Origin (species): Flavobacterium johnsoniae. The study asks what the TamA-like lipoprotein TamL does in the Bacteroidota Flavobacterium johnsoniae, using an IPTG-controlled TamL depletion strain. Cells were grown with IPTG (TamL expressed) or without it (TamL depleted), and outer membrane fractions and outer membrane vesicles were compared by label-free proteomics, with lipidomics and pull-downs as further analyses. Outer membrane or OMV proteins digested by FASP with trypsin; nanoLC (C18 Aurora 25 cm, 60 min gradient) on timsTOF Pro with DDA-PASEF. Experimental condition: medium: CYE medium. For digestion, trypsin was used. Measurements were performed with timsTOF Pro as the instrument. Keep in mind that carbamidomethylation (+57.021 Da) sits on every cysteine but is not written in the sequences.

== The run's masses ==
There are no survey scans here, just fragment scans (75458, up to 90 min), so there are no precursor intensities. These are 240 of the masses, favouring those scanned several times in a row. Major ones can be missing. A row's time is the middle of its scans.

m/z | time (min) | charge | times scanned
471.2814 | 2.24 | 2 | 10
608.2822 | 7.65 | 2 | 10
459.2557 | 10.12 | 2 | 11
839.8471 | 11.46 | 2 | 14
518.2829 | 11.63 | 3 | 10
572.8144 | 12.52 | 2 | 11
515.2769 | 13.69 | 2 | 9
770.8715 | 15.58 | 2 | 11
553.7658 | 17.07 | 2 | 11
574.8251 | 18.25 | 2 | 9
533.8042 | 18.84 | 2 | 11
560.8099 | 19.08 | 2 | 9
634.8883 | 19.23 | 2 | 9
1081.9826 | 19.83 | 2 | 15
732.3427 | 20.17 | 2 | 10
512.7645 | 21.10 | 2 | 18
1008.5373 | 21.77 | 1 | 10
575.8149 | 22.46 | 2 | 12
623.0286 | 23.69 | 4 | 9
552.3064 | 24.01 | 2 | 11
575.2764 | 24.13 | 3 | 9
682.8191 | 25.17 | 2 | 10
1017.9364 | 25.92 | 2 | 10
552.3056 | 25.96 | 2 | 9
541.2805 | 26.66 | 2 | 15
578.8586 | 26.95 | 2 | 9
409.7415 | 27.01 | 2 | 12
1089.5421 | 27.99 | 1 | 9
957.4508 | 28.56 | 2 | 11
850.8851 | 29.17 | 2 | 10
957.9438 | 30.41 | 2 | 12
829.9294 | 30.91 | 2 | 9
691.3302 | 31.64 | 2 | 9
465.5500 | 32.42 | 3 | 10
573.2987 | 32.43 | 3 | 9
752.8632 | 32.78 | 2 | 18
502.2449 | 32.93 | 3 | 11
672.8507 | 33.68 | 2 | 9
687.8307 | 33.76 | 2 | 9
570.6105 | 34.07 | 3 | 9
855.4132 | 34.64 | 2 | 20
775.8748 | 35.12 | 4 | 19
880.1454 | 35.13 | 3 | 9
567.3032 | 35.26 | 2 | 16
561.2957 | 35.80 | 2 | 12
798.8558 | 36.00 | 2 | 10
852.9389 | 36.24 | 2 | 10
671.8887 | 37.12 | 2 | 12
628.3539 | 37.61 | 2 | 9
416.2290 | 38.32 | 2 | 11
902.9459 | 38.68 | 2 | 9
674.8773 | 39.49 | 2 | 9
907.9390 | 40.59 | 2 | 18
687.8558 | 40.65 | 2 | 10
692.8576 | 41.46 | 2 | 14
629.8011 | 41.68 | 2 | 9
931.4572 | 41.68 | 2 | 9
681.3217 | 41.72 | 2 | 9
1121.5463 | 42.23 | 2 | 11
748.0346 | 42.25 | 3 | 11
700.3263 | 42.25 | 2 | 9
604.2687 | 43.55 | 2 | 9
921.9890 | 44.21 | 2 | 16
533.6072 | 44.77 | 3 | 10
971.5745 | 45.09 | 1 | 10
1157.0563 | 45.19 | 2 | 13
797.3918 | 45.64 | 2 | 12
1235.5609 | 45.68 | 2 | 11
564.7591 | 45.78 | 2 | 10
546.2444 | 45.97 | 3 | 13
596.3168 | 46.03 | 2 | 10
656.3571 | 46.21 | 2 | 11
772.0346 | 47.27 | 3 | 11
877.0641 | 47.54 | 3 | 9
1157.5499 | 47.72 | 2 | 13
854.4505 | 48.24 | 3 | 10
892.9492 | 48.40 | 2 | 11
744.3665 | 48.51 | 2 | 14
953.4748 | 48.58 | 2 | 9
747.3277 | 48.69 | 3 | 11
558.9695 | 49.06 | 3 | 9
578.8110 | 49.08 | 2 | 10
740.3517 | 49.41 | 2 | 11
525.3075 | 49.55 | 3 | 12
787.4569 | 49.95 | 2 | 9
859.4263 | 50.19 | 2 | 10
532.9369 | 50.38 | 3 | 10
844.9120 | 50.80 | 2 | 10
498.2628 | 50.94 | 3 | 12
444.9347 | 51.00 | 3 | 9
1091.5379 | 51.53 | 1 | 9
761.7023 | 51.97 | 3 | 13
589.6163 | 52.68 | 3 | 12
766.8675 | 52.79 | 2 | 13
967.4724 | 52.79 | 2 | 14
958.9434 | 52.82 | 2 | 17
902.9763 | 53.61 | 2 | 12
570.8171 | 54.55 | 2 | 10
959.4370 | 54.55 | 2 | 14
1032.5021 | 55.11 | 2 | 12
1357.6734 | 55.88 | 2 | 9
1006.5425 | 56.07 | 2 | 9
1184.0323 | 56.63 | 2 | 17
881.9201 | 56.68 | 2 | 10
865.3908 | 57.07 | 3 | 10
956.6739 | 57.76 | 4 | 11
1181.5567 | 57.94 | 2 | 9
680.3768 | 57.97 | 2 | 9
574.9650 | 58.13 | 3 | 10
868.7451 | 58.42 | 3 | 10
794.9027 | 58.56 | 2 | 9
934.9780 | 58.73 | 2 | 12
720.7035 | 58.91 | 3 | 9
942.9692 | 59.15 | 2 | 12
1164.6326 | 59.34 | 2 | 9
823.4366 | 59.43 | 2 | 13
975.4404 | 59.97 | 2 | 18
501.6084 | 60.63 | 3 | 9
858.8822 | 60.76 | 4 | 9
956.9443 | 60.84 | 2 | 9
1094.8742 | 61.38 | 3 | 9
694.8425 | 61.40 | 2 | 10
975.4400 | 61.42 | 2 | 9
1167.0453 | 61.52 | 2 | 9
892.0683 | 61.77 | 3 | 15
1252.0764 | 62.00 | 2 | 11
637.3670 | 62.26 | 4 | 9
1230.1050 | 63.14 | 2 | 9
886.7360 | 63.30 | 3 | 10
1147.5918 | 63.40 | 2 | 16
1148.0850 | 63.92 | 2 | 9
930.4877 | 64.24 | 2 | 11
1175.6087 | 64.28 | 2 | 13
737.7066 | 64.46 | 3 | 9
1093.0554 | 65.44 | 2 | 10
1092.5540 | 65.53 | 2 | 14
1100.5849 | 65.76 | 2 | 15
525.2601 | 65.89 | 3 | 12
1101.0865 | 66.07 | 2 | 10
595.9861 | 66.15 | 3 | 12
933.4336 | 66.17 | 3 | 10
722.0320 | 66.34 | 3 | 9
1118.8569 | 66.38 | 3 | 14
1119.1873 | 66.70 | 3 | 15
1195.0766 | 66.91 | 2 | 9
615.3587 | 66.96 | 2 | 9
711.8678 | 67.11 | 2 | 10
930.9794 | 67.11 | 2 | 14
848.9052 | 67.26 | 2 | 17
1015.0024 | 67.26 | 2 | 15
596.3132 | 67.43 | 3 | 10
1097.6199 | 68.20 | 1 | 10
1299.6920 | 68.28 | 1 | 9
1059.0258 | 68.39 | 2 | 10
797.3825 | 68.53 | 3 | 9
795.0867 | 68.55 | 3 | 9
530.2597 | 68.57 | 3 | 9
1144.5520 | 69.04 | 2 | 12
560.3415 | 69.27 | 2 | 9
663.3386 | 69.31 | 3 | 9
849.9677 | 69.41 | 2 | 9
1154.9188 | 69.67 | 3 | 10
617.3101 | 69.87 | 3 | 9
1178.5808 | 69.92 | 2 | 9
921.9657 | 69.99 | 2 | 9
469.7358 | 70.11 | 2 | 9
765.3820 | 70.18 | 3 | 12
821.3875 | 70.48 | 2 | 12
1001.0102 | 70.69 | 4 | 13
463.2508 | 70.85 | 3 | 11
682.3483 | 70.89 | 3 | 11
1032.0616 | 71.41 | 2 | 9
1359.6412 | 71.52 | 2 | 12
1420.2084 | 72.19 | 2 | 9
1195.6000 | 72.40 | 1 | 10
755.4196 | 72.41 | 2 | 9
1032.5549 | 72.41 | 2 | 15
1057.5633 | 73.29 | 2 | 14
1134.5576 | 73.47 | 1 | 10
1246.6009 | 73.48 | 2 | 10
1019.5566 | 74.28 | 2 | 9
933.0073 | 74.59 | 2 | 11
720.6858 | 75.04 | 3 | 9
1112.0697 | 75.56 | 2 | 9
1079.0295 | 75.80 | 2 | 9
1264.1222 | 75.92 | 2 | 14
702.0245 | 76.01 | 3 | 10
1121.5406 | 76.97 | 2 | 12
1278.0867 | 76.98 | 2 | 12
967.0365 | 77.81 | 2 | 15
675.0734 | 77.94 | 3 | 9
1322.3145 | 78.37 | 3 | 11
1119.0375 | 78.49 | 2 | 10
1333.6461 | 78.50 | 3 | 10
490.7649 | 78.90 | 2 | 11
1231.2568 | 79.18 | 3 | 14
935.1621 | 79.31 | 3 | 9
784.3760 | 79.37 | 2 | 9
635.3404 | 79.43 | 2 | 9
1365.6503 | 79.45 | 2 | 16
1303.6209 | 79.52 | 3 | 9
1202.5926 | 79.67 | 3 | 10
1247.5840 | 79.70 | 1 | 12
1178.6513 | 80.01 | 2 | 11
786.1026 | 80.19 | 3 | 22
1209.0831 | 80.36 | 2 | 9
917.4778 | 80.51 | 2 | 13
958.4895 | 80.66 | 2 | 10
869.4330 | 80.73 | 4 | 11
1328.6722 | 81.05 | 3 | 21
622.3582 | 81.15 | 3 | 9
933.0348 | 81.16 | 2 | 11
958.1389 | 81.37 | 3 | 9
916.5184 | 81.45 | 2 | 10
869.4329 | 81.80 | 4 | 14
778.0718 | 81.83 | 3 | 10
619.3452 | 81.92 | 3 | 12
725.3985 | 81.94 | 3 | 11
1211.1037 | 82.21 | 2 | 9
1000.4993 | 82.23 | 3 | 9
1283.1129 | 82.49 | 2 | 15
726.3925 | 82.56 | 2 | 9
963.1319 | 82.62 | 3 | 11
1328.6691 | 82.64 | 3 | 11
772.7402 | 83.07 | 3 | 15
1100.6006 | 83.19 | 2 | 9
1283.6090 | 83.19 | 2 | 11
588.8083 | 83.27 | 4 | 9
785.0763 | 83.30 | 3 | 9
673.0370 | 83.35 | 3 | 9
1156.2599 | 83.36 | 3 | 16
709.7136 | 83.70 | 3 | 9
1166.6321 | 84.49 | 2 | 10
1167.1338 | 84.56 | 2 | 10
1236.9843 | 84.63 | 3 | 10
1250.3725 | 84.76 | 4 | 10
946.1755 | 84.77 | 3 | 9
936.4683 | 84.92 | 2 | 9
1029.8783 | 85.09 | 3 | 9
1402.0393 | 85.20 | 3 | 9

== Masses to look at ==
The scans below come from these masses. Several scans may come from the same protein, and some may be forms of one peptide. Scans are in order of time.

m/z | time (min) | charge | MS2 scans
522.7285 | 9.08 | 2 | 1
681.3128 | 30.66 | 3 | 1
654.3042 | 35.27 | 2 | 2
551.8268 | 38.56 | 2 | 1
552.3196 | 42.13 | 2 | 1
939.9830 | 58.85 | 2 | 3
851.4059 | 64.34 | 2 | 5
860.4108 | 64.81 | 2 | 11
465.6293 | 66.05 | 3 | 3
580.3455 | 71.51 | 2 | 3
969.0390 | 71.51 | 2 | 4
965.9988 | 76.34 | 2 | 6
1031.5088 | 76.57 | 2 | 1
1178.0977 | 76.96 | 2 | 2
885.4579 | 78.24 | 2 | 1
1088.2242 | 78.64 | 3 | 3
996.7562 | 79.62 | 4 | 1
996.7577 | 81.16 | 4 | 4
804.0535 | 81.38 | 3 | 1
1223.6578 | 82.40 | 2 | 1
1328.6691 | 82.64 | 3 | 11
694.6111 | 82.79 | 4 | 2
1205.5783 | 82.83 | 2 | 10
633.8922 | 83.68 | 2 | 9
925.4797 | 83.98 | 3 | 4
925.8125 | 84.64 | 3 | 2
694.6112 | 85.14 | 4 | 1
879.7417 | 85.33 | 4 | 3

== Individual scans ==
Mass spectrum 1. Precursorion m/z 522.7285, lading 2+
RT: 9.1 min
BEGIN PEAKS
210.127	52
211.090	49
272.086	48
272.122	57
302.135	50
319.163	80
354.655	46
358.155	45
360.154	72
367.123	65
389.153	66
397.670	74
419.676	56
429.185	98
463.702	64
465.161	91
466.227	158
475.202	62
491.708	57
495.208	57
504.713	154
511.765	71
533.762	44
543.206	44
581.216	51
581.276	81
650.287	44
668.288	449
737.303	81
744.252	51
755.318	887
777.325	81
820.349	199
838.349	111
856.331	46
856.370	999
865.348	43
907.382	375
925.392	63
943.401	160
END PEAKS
Interpretation: TSTSSDFDGK - very high
Protein: SusC-like TonB-dependent receptor (Fjoh_2043, A5FI95)
Fragment annotation:
272.12	b3-H2O+
302.14	y3-NH3+
319.16	y3+
419.68	y8-H2O++
465.16	int SDFD
466.23	y4+
650.29	y6-H2O+
668.29	y6+
737.30	y7-H2O+
755.32	y7+
838.35	y8-H2O+
856.37	y8+
925.39	y9-H2O+
943.40	y9+

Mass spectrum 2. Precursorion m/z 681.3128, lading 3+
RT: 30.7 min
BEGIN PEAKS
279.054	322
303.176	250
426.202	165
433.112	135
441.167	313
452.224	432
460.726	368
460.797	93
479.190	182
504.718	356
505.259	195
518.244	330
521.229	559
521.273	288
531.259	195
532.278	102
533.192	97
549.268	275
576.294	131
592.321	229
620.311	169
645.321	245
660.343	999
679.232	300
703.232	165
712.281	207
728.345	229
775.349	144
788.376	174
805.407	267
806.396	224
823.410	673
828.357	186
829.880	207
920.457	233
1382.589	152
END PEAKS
Interpretation: ASYAQVGNDTDPYQTQQR - high
Protein: SusC-like TonB-dependent receptor (Fjoh_2043, A5FI95)
Fragment annotation:
303.18	y2+
452.22	y7-NH3++
460.73	y7++
518.24	y8++
521.23	b5+
532.28	y4+
620.31	b6+
660.34	y5+
805.41	y6-H2O+
823.41	y6+
920.46	y7+
1382.59	b13+

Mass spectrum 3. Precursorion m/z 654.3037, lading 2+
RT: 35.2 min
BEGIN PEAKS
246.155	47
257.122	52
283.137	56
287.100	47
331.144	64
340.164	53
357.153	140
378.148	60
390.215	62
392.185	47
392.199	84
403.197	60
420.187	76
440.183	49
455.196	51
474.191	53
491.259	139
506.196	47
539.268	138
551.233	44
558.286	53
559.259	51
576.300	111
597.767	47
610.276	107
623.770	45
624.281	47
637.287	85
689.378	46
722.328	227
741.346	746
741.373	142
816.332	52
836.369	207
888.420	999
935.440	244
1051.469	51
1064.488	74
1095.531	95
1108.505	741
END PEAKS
Interpretation: AQGYFSYTNTR - very high
Protein: SusC-like TonB-dependent receptor (Fjoh_2043, A5FI95)
Fragment annotation:
257.12	b3+
390.22	y3+
420.19	b4+
491.26	y4+
610.28	y10-NH3++
637.29	y5-NH3+
741.35	y6+
888.42	y7+
1051.47	y8+
1108.51	y9+

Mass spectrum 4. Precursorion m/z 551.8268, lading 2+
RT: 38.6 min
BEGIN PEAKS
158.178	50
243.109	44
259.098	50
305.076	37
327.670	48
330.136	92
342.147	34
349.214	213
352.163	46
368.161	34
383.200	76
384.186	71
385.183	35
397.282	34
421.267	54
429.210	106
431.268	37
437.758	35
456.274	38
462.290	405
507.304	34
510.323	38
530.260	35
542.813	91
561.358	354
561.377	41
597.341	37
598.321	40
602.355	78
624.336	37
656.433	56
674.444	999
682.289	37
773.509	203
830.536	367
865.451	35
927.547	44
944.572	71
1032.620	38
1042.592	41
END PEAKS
Interpretation: ASNGVIVITTK - very high
Protein: SusC-like TonB-dependent receptor (Fjoh_2043, A5FI95)
Fragment annotation:
330.14	b4+
349.21	y3+
429.21	b5+
462.29	y4+
507.30	y10-H2O++
542.81	precursor-H2O++
561.36	y5+
624.34	b7-NH3+
656.43	y6-H2O+
674.44	y6+
773.51	y7+
830.54	y8+
927.55	y9-NH3+
944.57	y9+

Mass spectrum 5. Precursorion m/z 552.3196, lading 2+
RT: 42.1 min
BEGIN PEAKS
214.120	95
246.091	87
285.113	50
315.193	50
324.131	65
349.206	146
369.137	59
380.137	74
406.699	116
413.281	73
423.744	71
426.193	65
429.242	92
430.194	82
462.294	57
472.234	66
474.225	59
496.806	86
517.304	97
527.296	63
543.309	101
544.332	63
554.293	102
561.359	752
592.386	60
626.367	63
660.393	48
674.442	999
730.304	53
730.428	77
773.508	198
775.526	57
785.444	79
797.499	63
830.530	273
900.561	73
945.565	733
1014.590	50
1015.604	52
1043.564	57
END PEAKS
Against scan 4, the neutral mass is about 0.99 Da heavier. Recurring here: scan 4's y3+, y4+, y5+, y6+, y7+ and y8+. Shifted by that mass: that scan's b5+ to 430.19, y9+ to 945.57.
Interpretation: ASN[+0.9840]GVIVITTK - very high
Protein: SusC-like TonB-dependent receptor (Fjoh_2043, A5FI95)
Fragment annotation:
349.21	y3+
430.19	b5+
462.29	y4+
543.31	precursor-H2O++
544.33	y5-NH3+
561.36	y5+
674.44	y6+
773.51	y7+
830.53	y8+
945.57	y9+
1014.59	y10-H2O+

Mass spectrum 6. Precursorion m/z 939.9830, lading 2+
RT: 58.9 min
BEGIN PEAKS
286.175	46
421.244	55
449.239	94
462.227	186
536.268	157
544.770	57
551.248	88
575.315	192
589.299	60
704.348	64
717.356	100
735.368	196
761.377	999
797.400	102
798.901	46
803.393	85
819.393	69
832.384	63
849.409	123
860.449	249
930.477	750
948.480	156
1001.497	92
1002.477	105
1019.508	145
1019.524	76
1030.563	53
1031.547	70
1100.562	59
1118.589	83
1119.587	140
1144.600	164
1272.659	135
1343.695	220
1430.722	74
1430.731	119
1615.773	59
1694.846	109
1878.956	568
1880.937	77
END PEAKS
Interpretation: AITYSAQNVAVGELSEAR - very high
Protein: SusC-like TonB-dependent receptor (Fjoh_2043, A5FI95)
Fragment annotation:
286.18	b3+
421.24	a4+
449.24	b4+
462.23	y4+
536.27	b5+
575.32	y5+
589.30	b6-H2O+
704.35	y6+
717.36	b7-H2O+
735.37	b7+
761.38	y7+
797.40	y15++
832.38	b8-NH3+
849.41	b8+
860.45	y8+
930.48	b9-H2O+
948.48	b9+
1001.50	b10-H2O+
1002.48	b10-NH3+
1019.51	b10+
1030.56	y10+
1100.56	b11-H2O+
1118.59	b11+
1144.60	y11+
1272.66	y12+
1343.70	y13+
1430.72	y14+
1615.77	b16-H2O+
1694.85	y16+
1878.96	precursor+

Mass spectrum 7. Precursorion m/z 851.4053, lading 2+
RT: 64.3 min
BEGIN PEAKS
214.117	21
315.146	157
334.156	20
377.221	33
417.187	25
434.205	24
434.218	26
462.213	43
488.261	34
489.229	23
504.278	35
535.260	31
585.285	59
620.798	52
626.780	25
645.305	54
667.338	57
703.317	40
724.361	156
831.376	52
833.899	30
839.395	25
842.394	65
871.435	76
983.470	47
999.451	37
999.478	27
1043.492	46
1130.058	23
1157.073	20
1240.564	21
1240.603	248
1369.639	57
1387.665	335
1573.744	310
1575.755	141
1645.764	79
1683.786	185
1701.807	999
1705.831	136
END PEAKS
Interpretation: GAWFAT[-18.0106]SQFGYQQTK - low; else GAWFATS[-18.0106]QFGYQQTK - very low
Protein: Uncharacterized protein (Fjoh_3442, A5FEB7)
Fragment annotation under the best match:
315.15	b3+
334.16	int WF
434.22	a4+
462.21	b4+
504.28	y4+
535.26	y9-NH3++
585.29	y10++
620.80	y11++
667.34	y5+
703.32	b7+
724.36	y6+
831.38	b8+
842.39	precursor-H2O++
871.44	y7+
999.48	y8+
1240.60	y11+
1369.64	y12-H2O+
1387.67	y12+
1573.74	y13+
1701.81	precursor+

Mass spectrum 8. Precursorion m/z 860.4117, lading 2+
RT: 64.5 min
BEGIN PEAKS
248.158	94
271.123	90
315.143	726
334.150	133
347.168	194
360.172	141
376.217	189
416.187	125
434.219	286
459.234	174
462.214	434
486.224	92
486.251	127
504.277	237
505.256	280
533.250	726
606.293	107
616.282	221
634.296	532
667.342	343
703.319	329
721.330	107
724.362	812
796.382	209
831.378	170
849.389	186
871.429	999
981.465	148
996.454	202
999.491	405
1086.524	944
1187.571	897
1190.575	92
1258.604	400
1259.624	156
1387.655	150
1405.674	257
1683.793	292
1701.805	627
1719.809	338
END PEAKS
Interpretation: GAWFATSQFGYQQTK - very high
Protein: Uncharacterized protein (Fjoh_3442, A5FEB7)
Fragment annotation:
248.16	y2+
315.14	b3+
376.22	y3+
434.22	a4+
462.21	b4+
504.28	y4+
505.26	a5+
533.25	b5+
616.28	b6-H2O+
634.30	b6+
667.34	y5+
703.32	b7-H2O+
721.33	b7+
724.36	y6+
796.38	y13++
831.38	b8-H2O+
849.39	b8+
871.43	y7+
996.45	b9+
999.49	y8+
1086.52	y9+
1187.57	y10+
1258.60	y11+
1387.66	y12-H2O+
1405.67	y12+
1719.81	precursor+

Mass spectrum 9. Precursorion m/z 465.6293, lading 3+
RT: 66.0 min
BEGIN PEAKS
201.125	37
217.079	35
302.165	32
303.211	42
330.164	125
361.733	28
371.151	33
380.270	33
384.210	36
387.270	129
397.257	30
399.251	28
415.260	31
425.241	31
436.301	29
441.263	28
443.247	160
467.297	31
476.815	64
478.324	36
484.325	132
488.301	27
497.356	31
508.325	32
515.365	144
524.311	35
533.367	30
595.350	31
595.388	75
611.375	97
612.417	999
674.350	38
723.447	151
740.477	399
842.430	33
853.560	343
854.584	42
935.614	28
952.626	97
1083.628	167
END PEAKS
Interpretation: TDLIVIQPLVRK - very high
Protein: Uncharacterized protein (Fjoh_3442, A5FEB7)
Fragment annotation:
217.08	b2+
303.21	y2+
330.16	b3+
425.24	b4-H2O+
443.25	b4+
476.82	y8++
497.36	y4-H2O+
515.37	y4+
524.31	b5-H2O+
533.37	y9++
595.39	y5-NH3+
612.42	y5+
723.45	y6-NH3+
740.48	y6+
853.56	y7+
935.61	y8-NH3+
952.63	y8+

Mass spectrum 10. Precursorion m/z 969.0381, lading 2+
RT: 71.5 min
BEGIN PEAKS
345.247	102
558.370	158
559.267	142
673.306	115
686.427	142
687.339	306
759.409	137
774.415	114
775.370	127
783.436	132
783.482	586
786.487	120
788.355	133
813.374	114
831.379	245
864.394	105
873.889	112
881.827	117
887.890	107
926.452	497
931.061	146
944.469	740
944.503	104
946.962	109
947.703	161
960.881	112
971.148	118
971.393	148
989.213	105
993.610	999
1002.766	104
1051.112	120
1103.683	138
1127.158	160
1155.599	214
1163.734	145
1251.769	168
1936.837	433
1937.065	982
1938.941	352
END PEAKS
Interpretation: GTITDAQSGIPIPGANVVVK - high
Protein: SusC-like TonB-dependent receptor (Fjoh_2043, A5FI95)
Fragment annotation:
345.25	y3+
558.37	y5+
559.27	b6+
686.43	y7+
687.34	b7+
774.42	y16-NH3++
783.48	y8+
813.37	b9-H2O+
831.38	b9+
926.45	b10-H2O+
944.47	b10+
993.61	y10+
1163.73	y12+

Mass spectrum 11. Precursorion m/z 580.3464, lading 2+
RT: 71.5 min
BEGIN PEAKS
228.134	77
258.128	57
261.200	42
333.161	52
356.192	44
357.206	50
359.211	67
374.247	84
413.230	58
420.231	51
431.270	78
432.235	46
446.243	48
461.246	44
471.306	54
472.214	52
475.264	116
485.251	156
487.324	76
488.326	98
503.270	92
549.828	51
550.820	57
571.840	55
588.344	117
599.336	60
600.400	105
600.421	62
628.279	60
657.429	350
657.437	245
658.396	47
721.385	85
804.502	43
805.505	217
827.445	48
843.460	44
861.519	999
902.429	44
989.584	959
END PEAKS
Interpretation: AVGAGFGLINIK - very high
Protein: Uncharacterized protein (Fjoh_3442, A5FEB7)
Fragment annotation:
228.13	b3+
356.19	b5+
374.25	y3+
431.27	y8++
475.26	a6+
485.25	b6-H2O+
487.32	y4+
503.27	b6+
571.84	precursor-NH3++
600.40	y5+
657.43	y6+
804.50	y7+
861.52	y8+
989.58	y10+

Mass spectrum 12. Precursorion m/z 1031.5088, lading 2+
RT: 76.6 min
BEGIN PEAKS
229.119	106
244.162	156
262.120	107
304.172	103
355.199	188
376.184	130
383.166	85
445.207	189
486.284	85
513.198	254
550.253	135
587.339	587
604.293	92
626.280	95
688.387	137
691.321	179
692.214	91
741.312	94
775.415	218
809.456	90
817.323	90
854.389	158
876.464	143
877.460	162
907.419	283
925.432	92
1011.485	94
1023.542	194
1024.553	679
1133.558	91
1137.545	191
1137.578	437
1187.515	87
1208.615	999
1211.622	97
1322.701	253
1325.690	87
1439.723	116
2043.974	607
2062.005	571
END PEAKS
Interpretation: VEFSYDLANFTSTTLEPK - low; else VEFSYDLANFTSTTIEPK - low
Protein: Uncharacterized protein (Fjoh_3442, A5FEB7)
Fragment annotation under the best match:
229.12	b2+
244.16	y2+
262.12	int NF
355.20	y3-H2O+
376.18	b3+
445.21	b4-H2O+
486.28	y4+
513.20	int FSYD
587.34	y5+
626.28	b5+
688.39	y6+
741.31	b6+
775.42	y7+
854.39	b7+
876.46	y8+
907.42	b8-H2O+
925.43	b8+
1023.54	y9+
1137.58	y10+
1208.62	y11+
2062.01	precursor+

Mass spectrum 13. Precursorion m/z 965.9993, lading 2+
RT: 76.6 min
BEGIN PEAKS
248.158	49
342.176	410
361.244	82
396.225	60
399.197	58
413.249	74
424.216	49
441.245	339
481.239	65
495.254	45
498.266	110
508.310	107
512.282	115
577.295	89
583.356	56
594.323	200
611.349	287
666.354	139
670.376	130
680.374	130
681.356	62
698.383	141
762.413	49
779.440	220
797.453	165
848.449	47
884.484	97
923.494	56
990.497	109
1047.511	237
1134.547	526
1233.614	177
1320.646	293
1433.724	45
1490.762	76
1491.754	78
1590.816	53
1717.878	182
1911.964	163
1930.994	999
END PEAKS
Interpretation: VNQVGLSVSGGFDYFITK - very high
Protein: Uncharacterized protein (Fjoh_3442, A5FEB7)
Fragment annotation:
248.16	y2+
342.18	b3+
361.24	y3+
399.20	int NQVG
413.25	a4+
424.22	b4-NH3+
441.25	b4+
481.24	b5-NH3+
498.27	b5+
508.31	y4+
583.36	a6+
594.32	b6-NH3+
611.35	b6+
680.37	b7-H2O+
681.36	b7-NH3+
698.38	b7+
779.44	b8-H2O+
797.45	b8+
884.48	b9+
923.49	b10-H2O+
990.50	y8+
1047.51	y9+
1134.55	y10+
1233.61	y11+
1320.65	y12+
1433.72	y13+
1490.76	y14+
1491.75	y14+ iso1
1717.88	y16+
1930.99	precursor+

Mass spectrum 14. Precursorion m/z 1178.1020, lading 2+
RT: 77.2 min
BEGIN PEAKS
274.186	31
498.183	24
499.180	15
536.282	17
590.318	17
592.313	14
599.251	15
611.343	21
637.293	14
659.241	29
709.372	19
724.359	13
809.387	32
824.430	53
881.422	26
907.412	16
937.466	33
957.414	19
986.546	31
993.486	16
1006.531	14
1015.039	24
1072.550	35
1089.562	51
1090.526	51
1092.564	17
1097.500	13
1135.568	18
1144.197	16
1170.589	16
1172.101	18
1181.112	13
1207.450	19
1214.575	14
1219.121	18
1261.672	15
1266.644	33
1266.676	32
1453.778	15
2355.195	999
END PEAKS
Interpretation: DPNGNIIVN[+0.9840]SAGIPLATNGFDVR - very low; else DPNGN[+0.9840]IIVNSAGIPLATNGFDVR - very low; else DPNGNIIVNSAGIPLATN[+0.9840]GFDVR - very low; else DPN[+0.9840]GNIIVNSAGIPLATNGFDVR - very low
Protein: SusC-like TonB-dependent receptor (Fjoh_2043, A5FI95), if the peptide is right
Fragment annotation under the best match:
274.19	y2+
536.28	y4+
709.37	y14++
724.36	b7+
1006.53	y20-NH3++
1015.04	y20++
1072.55	y10-NH3+
1089.56	y10+
1266.64	b13+
2355.20	precursor+

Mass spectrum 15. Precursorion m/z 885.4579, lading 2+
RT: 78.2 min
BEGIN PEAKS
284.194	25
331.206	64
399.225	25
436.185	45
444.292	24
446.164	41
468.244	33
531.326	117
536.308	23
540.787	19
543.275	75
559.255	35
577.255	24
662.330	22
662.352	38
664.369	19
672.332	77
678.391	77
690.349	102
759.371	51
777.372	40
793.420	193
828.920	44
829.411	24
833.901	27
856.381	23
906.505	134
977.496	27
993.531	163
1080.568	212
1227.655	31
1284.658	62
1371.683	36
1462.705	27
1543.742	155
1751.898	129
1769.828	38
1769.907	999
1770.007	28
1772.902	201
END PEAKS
Interpretation: LLGDSGFSSIDFSLVGR - very high
Protein: SusC-like TonB-dependent receptor (Fjoh_2043, A5FI95)
Fragment annotation:
284.19	b3+
331.21	y3+
399.23	b4+
444.29	y4+
468.24	b5-H2O+
531.33	y5+
540.79	y10++
543.28	b6+
662.35	a7+
672.33	b7-H2O+
678.39	y6+
690.35	b7+
759.37	b8-H2O+
777.37	b8+
793.42	y7+
828.92	y16++
906.51	y8+
977.50	b10+
993.53	y9+
1080.57	y10+
1227.66	y11+
1284.66	y12+
1371.68	y13+
1543.74	y15+
1769.91	precursor+

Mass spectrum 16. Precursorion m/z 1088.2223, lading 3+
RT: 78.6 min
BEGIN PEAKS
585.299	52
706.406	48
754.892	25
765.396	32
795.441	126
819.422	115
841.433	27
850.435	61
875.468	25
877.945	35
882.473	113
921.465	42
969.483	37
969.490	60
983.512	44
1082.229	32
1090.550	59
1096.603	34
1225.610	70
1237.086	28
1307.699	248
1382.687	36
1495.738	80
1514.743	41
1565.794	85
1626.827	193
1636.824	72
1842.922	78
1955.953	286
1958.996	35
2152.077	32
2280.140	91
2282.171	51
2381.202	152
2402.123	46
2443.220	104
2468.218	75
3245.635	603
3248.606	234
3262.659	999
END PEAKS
Interpretation: LAHVANVDPFYNTALAGSNPNLTSPLSFGFK - high
Protein: Uncharacterized protein (Fjoh_3442, A5FEB7)
Fragment annotation:
585.30	y5+
754.89	y14++
795.44	y7+
875.47	y17++
877.95	b17++
882.47	y8+
921.47	b18++
969.48	b19-H2O++
983.51	y9+
1082.23	precursor-H2O+++
1096.60	y10+
1225.61	b24-H2O++
1307.70	y12+
1495.74	b14-H2O+
1565.79	y15+
1626.83	b15+
1636.82	y16+
1955.95	b19+
2280.14	b22+
2381.20	b23+
2443.22	y23+
2468.22	b24+
3262.66	precursor+

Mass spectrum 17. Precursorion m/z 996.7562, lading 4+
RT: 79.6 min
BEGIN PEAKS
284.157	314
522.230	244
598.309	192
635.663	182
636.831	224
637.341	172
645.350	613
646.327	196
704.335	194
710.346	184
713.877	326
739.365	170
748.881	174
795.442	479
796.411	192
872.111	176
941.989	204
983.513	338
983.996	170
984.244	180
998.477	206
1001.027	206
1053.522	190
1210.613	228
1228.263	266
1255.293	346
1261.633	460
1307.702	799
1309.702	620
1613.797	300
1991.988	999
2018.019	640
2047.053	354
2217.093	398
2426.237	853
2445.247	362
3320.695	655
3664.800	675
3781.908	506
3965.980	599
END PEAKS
Interpretation: TTVTNFGLAHVANVDPFYNTALAGSNPNLTSPLSFGFK via the M+1 peak - very low; else TTVTNFGLAHVAN[+0.9840]VDPFYNTALAGSNPNLTSPLSFGFK - very low; else TTVTN[+0.9840]FGLAHVANVDPFYNTALAGSNPNLTSPLSFGFK - very low
Protein: Uncharacterized protein (Fjoh_3442, A5FEB7), if the peptide is right
Fragment annotation under the best match:
284.16	b3-H2O+
598.31	b12-NH3++
645.35	y12-H2O++
646.33	b6-H2O+
704.34	b7-NH3+
795.44	y7+
983.51	y9+
1307.70	y12+
2018.02	y20-H2O+
2217.09	b21-NH3+
2426.24	y23-NH3+
3664.80	y35-NH3+

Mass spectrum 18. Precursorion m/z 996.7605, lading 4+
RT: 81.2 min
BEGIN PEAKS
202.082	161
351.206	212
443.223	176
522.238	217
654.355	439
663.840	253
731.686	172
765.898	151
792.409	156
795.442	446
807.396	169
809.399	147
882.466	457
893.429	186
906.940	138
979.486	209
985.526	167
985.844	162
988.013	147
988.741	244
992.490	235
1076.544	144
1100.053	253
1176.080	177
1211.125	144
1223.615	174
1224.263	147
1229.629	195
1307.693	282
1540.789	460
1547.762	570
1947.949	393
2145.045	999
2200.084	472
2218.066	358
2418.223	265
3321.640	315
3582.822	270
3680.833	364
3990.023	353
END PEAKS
Interpretation: TTVTNFGLAHVANVDPFYNTALAGSNPNLTSPLSFGFK via the M+1 peak - low
Protein: Uncharacterized protein (Fjoh_3442, A5FEB7), if the peptide is right
Fragment annotation:
202.08	int SN
351.21	y3+
522.24	int PFYN
654.36	y12++
663.84	b13++
795.44	y7+
882.47	y8+
1100.05	y21++
1229.63	b24-NH3++
1307.69	y12+
1540.79	b15+
1547.76	y15-H2O+
1947.95	b18+
2145.05	b20-H2O+
2418.22	b23+

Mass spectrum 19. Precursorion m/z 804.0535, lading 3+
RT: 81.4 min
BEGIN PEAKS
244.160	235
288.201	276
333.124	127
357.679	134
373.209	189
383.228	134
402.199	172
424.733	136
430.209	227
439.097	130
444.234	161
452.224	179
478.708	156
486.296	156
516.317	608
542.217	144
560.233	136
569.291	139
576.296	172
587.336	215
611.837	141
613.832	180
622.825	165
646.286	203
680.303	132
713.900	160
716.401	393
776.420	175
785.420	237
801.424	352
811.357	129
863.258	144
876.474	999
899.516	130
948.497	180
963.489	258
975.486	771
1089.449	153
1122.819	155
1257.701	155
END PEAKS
Interpretation: NFSVEFSYDLANFTSTTLEPK - moderate; else NFSVEFSYDLANFTSTTIEPK - very low
Protein: Uncharacterized protein (Fjoh_3442, A5FEB7)
Fragment annotation under the best match:
373.21	y3+
430.21	b4-H2O+
486.30	y4+
560.23	b5-NH3+
569.29	y10++
587.34	y5+
811.36	b7+
876.47	y8+
1089.45	b9+

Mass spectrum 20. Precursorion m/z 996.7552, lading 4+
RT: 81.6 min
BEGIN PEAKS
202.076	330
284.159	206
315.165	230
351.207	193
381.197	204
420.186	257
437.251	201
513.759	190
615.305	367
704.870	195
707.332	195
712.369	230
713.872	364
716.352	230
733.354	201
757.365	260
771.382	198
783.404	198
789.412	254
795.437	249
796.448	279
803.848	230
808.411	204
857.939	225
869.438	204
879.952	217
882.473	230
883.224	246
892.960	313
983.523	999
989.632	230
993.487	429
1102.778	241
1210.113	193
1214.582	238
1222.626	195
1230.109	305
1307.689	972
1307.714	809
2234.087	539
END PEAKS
Interpretation: TTVTN[+0.9840]FGLAHVANVDPFYNTALAGSNPNLTSPLSFGFK - very low; else TTVTNFGLAHVAN[+0.9840]VDPFYNTALAGSNPNLTSPLSFGFK - very low; else TTVTNFGLAHVANVDPFYNTALAGSNPNLTSPLSFGFK via the M+1 peak - very low
Protein: Uncharacterized protein (Fjoh_3442, A5FEB7), if the peptide is right
Fragment annotation under the best match:
284.16	b3-H2O+
351.21	y3+
704.87	b14-H2O++
713.87	b14++
771.38	b15++
783.40	y15++
795.44	y7+
882.47	y8+
983.52	y9+
1210.11	b23++
1230.11	b24-NH3++
1307.69	y12+

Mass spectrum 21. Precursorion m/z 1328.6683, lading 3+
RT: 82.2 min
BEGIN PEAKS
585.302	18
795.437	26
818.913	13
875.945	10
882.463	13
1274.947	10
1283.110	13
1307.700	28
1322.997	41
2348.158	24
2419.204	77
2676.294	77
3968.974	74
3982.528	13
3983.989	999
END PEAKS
Interpretation: TTVTNFGLAHVANVDPFYN[+0.9840]TALAGSNPNLTSPLSFGFK - very low; else TTVTN[+0.9840]FGLAHVANVDPFYNTALAGSNPNLTSPLSFGFK - very low; else TTVTNFGLAHVAN[+0.9840]VDPFYNTALAGSNPNLTSPLSFGFK - very low
Protein: Uncharacterized protein (Fjoh_3442, A5FEB7), if the peptide is right
Fragment annotation under the best match:
585.30	y5+
795.44	y7+
818.91	y16++
882.46	y8+
1307.70	y12+
1323.00	precursor-NH3+++
2348.16	b22+
2419.20	b23+
3983.99	precursor+

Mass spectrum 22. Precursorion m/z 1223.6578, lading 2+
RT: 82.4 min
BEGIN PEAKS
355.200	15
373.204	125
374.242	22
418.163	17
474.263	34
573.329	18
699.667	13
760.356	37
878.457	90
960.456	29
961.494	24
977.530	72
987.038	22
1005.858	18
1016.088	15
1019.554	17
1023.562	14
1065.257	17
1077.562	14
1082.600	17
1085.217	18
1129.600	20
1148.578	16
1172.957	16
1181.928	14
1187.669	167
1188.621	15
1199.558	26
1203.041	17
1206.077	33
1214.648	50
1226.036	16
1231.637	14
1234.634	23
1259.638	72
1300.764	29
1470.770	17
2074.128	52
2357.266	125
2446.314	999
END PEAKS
Interpretation: TADEKNTSLSVLPIVGTFVTPSVA - high
Protein: Uncharacterized protein (Fjoh_3442, A5FEB7)
Fragment annotation:
355.20	y4-H2O+
373.20	y4+
474.26	y5+
573.33	y6+
760.36	b7+
878.46	y9+
960.46	b9+
977.53	y10+
987.04	b19++
1077.56	b21-NH3++
1129.60	b22++
1187.67	y12+
1214.65	precursor-H2O++
1259.64	b12+
1300.76	y13+
2074.13	b20+
2357.27	b23+
2446.31	precursor+

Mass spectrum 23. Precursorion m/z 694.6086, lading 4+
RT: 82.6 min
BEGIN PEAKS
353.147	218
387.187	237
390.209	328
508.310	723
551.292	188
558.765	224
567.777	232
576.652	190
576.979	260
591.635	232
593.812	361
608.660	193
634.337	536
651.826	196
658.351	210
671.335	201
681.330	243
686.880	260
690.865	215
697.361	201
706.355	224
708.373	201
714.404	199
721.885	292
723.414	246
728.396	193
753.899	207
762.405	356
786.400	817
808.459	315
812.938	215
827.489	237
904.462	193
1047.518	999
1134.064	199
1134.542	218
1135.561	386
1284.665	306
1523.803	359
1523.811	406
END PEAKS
Interpretation: EKESELKVN[+0.9840]QVGLSVSGGFDYFITK - low; else EKESELKVNQ[+0.9840]VGLSVSGGFDYFITK - very low; else EKESELKVNQVGLSVSGGFDYFITK via the M+1 peak - very low
Protein: Uncharacterized protein (Fjoh_3442, A5FEB7), if the peptide is right
Fragment annotation under the best match:
387.19	b3+
508.31	y4+
558.77	y10-H2O++
567.78	y10++
576.98	b16+++
593.81	b10++
634.34	b11-H2O++
651.83	y12-H2O++
708.37	y13-H2O++
728.40	b13++
786.40	y6+
812.94	b15-NH3++
1047.52	y9+
1134.54	y10+

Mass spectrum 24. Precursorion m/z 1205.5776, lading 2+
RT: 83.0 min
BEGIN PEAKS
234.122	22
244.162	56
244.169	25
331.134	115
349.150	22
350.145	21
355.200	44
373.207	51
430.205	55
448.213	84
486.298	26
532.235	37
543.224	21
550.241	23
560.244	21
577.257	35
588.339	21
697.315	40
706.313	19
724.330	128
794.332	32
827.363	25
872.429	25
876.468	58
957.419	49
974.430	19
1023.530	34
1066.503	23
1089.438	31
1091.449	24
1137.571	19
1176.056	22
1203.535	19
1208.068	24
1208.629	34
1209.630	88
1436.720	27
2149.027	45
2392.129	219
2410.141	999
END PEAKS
Interpretation: NFSVEFSYDLANFTSTTLEPK - moderate; else NFSVEFSYDLANFTSTTIEPK - very low
Protein: Uncharacterized protein (Fjoh_3442, A5FEB7)
Fragment annotation under the best match:
234.12	a2+
244.17	y2+
331.13	b3-H2O+
349.15	b3+
355.20	y3-H2O+
373.21	y3+
430.21	b4-H2O+
448.21	b4+
486.30	y4+
560.24	b5-NH3+
577.26	b5+
706.31	b6-H2O+
724.33	b6+
794.33	b7-NH3+
876.47	y8+
974.43	b8+
1023.53	y9+
1066.50	y19-NH3++
1089.44	b9+
1137.57	y10+
1208.63	y11+
1436.72	y13+
2149.03	y19+
2410.14	precursor+

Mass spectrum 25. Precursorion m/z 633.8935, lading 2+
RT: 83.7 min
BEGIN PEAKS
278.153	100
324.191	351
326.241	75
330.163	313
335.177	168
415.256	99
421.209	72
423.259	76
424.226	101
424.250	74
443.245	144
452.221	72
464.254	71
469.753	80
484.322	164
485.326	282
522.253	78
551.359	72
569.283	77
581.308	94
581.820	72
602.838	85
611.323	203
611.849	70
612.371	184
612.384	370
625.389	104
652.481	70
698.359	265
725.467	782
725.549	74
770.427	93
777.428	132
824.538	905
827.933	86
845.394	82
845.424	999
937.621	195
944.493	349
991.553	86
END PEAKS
Against scan 9, the neutral mass is about 128.09 Da lighter. The peaks in common include scan 9's b3+ and b4+. Shifted by that mass: that scan's y5+ to 484.32 (y4+ here), y6+ to 612.38 (y5+ here), y7+ to 725.47 (y6+ here), y8+ to 824.54 (y7+ here).
Interpretation: TDLIVIQPLVR - very high
Protein: Uncharacterized protein (Fjoh_3442, A5FEB7)
Fragment annotation:
330.16	b3+
415.26	a4+
443.25	b4+
484.32	y4+
612.38	y5+
625.39	precursor-NH3++
725.47	y6+
824.54	y7+
937.62	y8+

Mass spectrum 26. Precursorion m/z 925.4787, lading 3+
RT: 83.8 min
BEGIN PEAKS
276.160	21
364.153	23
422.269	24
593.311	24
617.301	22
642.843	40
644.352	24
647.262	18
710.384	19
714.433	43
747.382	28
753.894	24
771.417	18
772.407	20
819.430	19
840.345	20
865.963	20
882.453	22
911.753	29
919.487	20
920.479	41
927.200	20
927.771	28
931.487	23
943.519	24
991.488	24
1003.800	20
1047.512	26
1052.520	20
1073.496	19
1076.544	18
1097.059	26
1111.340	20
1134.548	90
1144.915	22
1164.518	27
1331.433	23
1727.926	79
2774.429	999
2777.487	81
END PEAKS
Against scan 13, the neutral mass is about 843.43 Da heavier. Recurring here: that scan's y9+ and y10+. Moved by the same mass: scan 13's b9+ to 1727.93 (b16+ here).
Interpretation: EKESELKVNQVGLSVSGGFDYFITK - high
Protein: Uncharacterized protein (Fjoh_3442, A5FEB7)
Fragment annotation:
593.31	b10++
617.30	y11++
642.84	b11++
771.42	b14++
919.49	precursor-H2O+++
943.52	b8+
1047.51	y9+
1052.52	b20++
1134.55	y10+
1727.93	b16+
2774.43	precursor+

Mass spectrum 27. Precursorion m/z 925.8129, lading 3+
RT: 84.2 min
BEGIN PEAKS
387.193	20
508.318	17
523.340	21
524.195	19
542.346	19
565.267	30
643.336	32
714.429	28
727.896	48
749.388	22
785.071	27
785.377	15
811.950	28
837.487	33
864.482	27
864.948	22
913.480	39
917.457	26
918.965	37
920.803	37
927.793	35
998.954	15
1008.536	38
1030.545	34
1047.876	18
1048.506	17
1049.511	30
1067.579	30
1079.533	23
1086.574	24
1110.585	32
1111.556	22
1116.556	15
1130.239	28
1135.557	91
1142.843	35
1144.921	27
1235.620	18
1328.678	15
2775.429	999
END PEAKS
Interpretation: none found

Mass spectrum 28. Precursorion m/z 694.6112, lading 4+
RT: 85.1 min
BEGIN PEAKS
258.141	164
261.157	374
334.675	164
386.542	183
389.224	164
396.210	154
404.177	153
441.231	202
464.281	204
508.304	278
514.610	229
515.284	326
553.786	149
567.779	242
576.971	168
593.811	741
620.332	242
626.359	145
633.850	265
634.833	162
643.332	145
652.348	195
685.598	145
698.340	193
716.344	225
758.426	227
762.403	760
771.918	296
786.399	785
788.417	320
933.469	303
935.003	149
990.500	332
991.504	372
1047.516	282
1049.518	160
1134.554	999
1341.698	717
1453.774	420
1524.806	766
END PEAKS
Interpretation: EKESELKVN[+0.9840]QVGLSVSGGFDYFITK - low; else EKESELKVNQ[+0.9840]VGLSVSGGFDYFITK - very low; else EKESELKVNQVGLSVSGGFDYFITK via the M+1 peak - very low
Protein: Uncharacterized protein (Fjoh_3442, A5FEB7)
Fragment annotation under the best match:
258.14	b2+
396.21	b10+++
508.30	y4+
567.78	y10++
576.97	b16+++
593.81	b10++
634.83	b11-NH3++
643.33	b11++
698.34	b6-H2O+
716.34	b6+
771.92	b14++
786.40	y6+
933.47	y7+
990.50	y8+
991.50	y8+ iso1
1047.52	y9+
1134.55	y10+
1524.81	b14-H2O+

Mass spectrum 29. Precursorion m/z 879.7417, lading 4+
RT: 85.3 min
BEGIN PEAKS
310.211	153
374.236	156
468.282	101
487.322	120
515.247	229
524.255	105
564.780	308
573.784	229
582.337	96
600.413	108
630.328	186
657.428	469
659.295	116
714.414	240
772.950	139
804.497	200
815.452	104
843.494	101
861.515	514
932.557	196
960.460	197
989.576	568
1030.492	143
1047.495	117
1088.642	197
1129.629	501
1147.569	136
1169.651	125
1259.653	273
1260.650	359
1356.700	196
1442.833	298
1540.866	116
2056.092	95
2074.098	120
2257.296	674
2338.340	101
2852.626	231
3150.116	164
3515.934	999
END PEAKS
Compared with scan 22, this peptide measures about 1069.64 Da heavier. The peaks in common include scan 22's b9+, b12+ and b20+. Shifted by that mass: that scan's y4+ to 1442.83 (y15+ here), y12+ to 2257.30 (y23+ here).
Interpretation: TADEKNTSLSVLPIVGTFVTPSVAVGAGFGLINIK - high
Protein: Uncharacterized protein (Fjoh_3442, A5FEB7)
Fragment annotation:
310.21	int VLP
374.24	y3+
468.28	int PIVGT
487.32	y4+
515.25	b10-H2O++
524.26	b10++
564.78	b11-H2O++
573.78	b11++
600.41	y5+
630.33	b12++
657.43	y6+
659.30	b6+
804.50	y7+
861.52	y8+
932.56	y9+
960.46	b9+
989.58	y10+
1047.50	b10+
1088.64	y11+
1259.65	b12+
1260.65	b12+ iso1
1356.70	b13+
1442.83	y15+
2056.09	b20-H2O+
2074.10	b20+
2257.30	y23+
3515.93	precursor+

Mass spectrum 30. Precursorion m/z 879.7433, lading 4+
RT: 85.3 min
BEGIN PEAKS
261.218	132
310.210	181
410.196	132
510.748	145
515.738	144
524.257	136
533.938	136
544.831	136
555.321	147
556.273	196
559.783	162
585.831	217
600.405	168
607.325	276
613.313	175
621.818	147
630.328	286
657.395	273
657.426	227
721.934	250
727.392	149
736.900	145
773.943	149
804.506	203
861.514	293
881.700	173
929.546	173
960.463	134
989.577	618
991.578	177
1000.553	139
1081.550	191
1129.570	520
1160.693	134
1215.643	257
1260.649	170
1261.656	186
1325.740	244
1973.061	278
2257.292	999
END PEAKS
Same precursor as scan 29 and at about the same time. Recurring here: that scan's b10++, b12++, y5+, y6+, y7+, y8+, y10+ and y23+.
Interpretation: TADEKNTSLSVLPIVGTFVTPSVAVGAGFGLINIK - high
Protein: Uncharacterized protein (Fjoh_3442, A5FEB7)
Fragment annotation:
515.74	b10-NH3++
524.26	b10++
544.83	y11++
600.41	y5+
621.82	b12-NH3++
630.33	b12++
657.43	y6+
721.93	y15++
804.51	y7+
861.51	y8+
960.46	b9+
989.58	y10+
1973.06	b19+
2257.29	y23+

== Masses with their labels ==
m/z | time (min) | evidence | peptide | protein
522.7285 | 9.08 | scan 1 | TSTSSDFDGK | SusC-like TonB-dependent receptor (A5FI95)
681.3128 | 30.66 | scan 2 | ASYAQVGNDTDPYQTQQR | SusC-like TonB-dependent receptor (A5FI95)
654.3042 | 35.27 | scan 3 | AQGYFSYTNTR | SusC-like TonB-dependent receptor (A5FI95)
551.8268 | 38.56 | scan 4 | ASNGVIVITTK | SusC-like TonB-dependent receptor (A5FI95)
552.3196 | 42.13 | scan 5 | ASN[+0.9840]GVIVITTK | SusC-like TonB-dependent receptor (A5FI95)
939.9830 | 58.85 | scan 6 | AITYSAQNVAVGELSEAR | SusC-like TonB-dependent receptor (A5FI95)
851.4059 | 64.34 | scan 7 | GAWFAT[-18.0106]SQFGYQQTK (site uncertain) | Uncharacterized protein (A5FEB7)
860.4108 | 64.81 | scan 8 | GAWFATSQFGYQQTK | Uncharacterized protein (A5FEB7)
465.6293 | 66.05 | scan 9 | TDLIVIQPLVRK | Uncharacterized protein (A5FEB7)
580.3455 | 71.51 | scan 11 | AVGAGFGLINIK | Uncharacterized protein (A5FEB7)
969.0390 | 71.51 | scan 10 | GTITDAQSGIPIPGANVVVK | SusC-like TonB-dependent receptor (A5FI95)
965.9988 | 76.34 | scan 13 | VNQVGLSVSGGFDYFITK | Uncharacterized protein (A5FEB7)
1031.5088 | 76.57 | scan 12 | VEFSYDLANFTSTTLEPK (I or L uncertain) | Uncharacterized protein (A5FEB7)
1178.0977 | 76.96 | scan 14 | DPNGNIIVN[+0.9840]SAGIPLATNGFDVR (only a guess) | SusC-like TonB-dependent receptor (A5FI95), if the peptide is right
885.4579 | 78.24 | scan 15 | LLGDSGFSSIDFSLVGR | SusC-like TonB-dependent receptor (A5FI95)
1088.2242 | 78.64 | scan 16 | LAHVANVDPFYNTALAGSNPNLTSPLSFGFK | Uncharacterized protein (A5FEB7)
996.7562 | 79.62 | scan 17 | TTVTNFGLAHVANVDPFYNTALAGSNPNLTSPLSFGFK via the M+1 peak (only a guess) | Uncharacterized protein (A5FEB7), if the peptide is right
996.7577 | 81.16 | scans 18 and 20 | TTVTNFGLAHVANVDPFYNTALAGSNPNLTSPLSFGFK via the M+1 peak (uncertain) | Uncharacterized protein (A5FEB7), if the peptide is right
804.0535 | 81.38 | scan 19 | NFSVEFSYDLANFTSTTLEPK (I or L uncertain) | Uncharacterized protein (A5FEB7)
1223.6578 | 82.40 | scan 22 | TADEKNTSLSVLPIVGTFVTPSVA | Uncharacterized protein (A5FEB7)
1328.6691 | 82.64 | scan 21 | TTVTNFGLAHVANVDPFYN[+0.9840]TALAGSNPNLTSPLSFGFK (only a guess) | Uncharacterized protein (A5FEB7), if the peptide is right
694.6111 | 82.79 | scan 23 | EKESELKVN[+0.9840]QVGLSVSGGFDYFITK (only a guess) | Uncharacterized protein (A5FEB7), if the peptide is right
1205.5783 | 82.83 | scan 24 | NFSVEFSYDLANFTSTTLEPK (I or L uncertain) | Uncharacterized protein (A5FEB7)
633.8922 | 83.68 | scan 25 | TDLIVIQPLVR | Uncharacterized protein (A5FEB7)
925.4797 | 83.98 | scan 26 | EKESELKVNQVGLSVSGGFDYFITK | Uncharacterized protein (A5FEB7)
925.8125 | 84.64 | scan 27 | unknown | -
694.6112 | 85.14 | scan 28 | EKESELKVN[+0.9840]QVGLSVSGGFDYFITK (modification uncertain) | Uncharacterized protein (A5FEB7)
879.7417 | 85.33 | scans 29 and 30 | TADEKNTSLSVLPIVGTFVTPSVAVGAGFGLINIK | Uncharacterized protein (A5FEB7)

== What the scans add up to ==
- Scans 1, 2, 3, 4, 5, 6, 10 and 15: 7 peptides of SusC-like TonB-dependent receptor (Fjoh_2043, A5FI95). These scans cover residues 28-47, 51-60, 119-136, 238-248, 352-362, 655-672 and 967-983 of its 1028 residues. Scan 14 may belong here too.
- Scans 7, 8, 9, 11, 12, 13, 16, 19, 22, 24, 25, 26, 28, 29 and 30: 11 peptides of Uncharacterized protein (Fjoh_3442, A5FEB7). These scans cover residues 28-77, 88-99, 122-167 and 179-209 of its 212 residues. Scans 17, 18, 20, 21 and 23 may belong here too.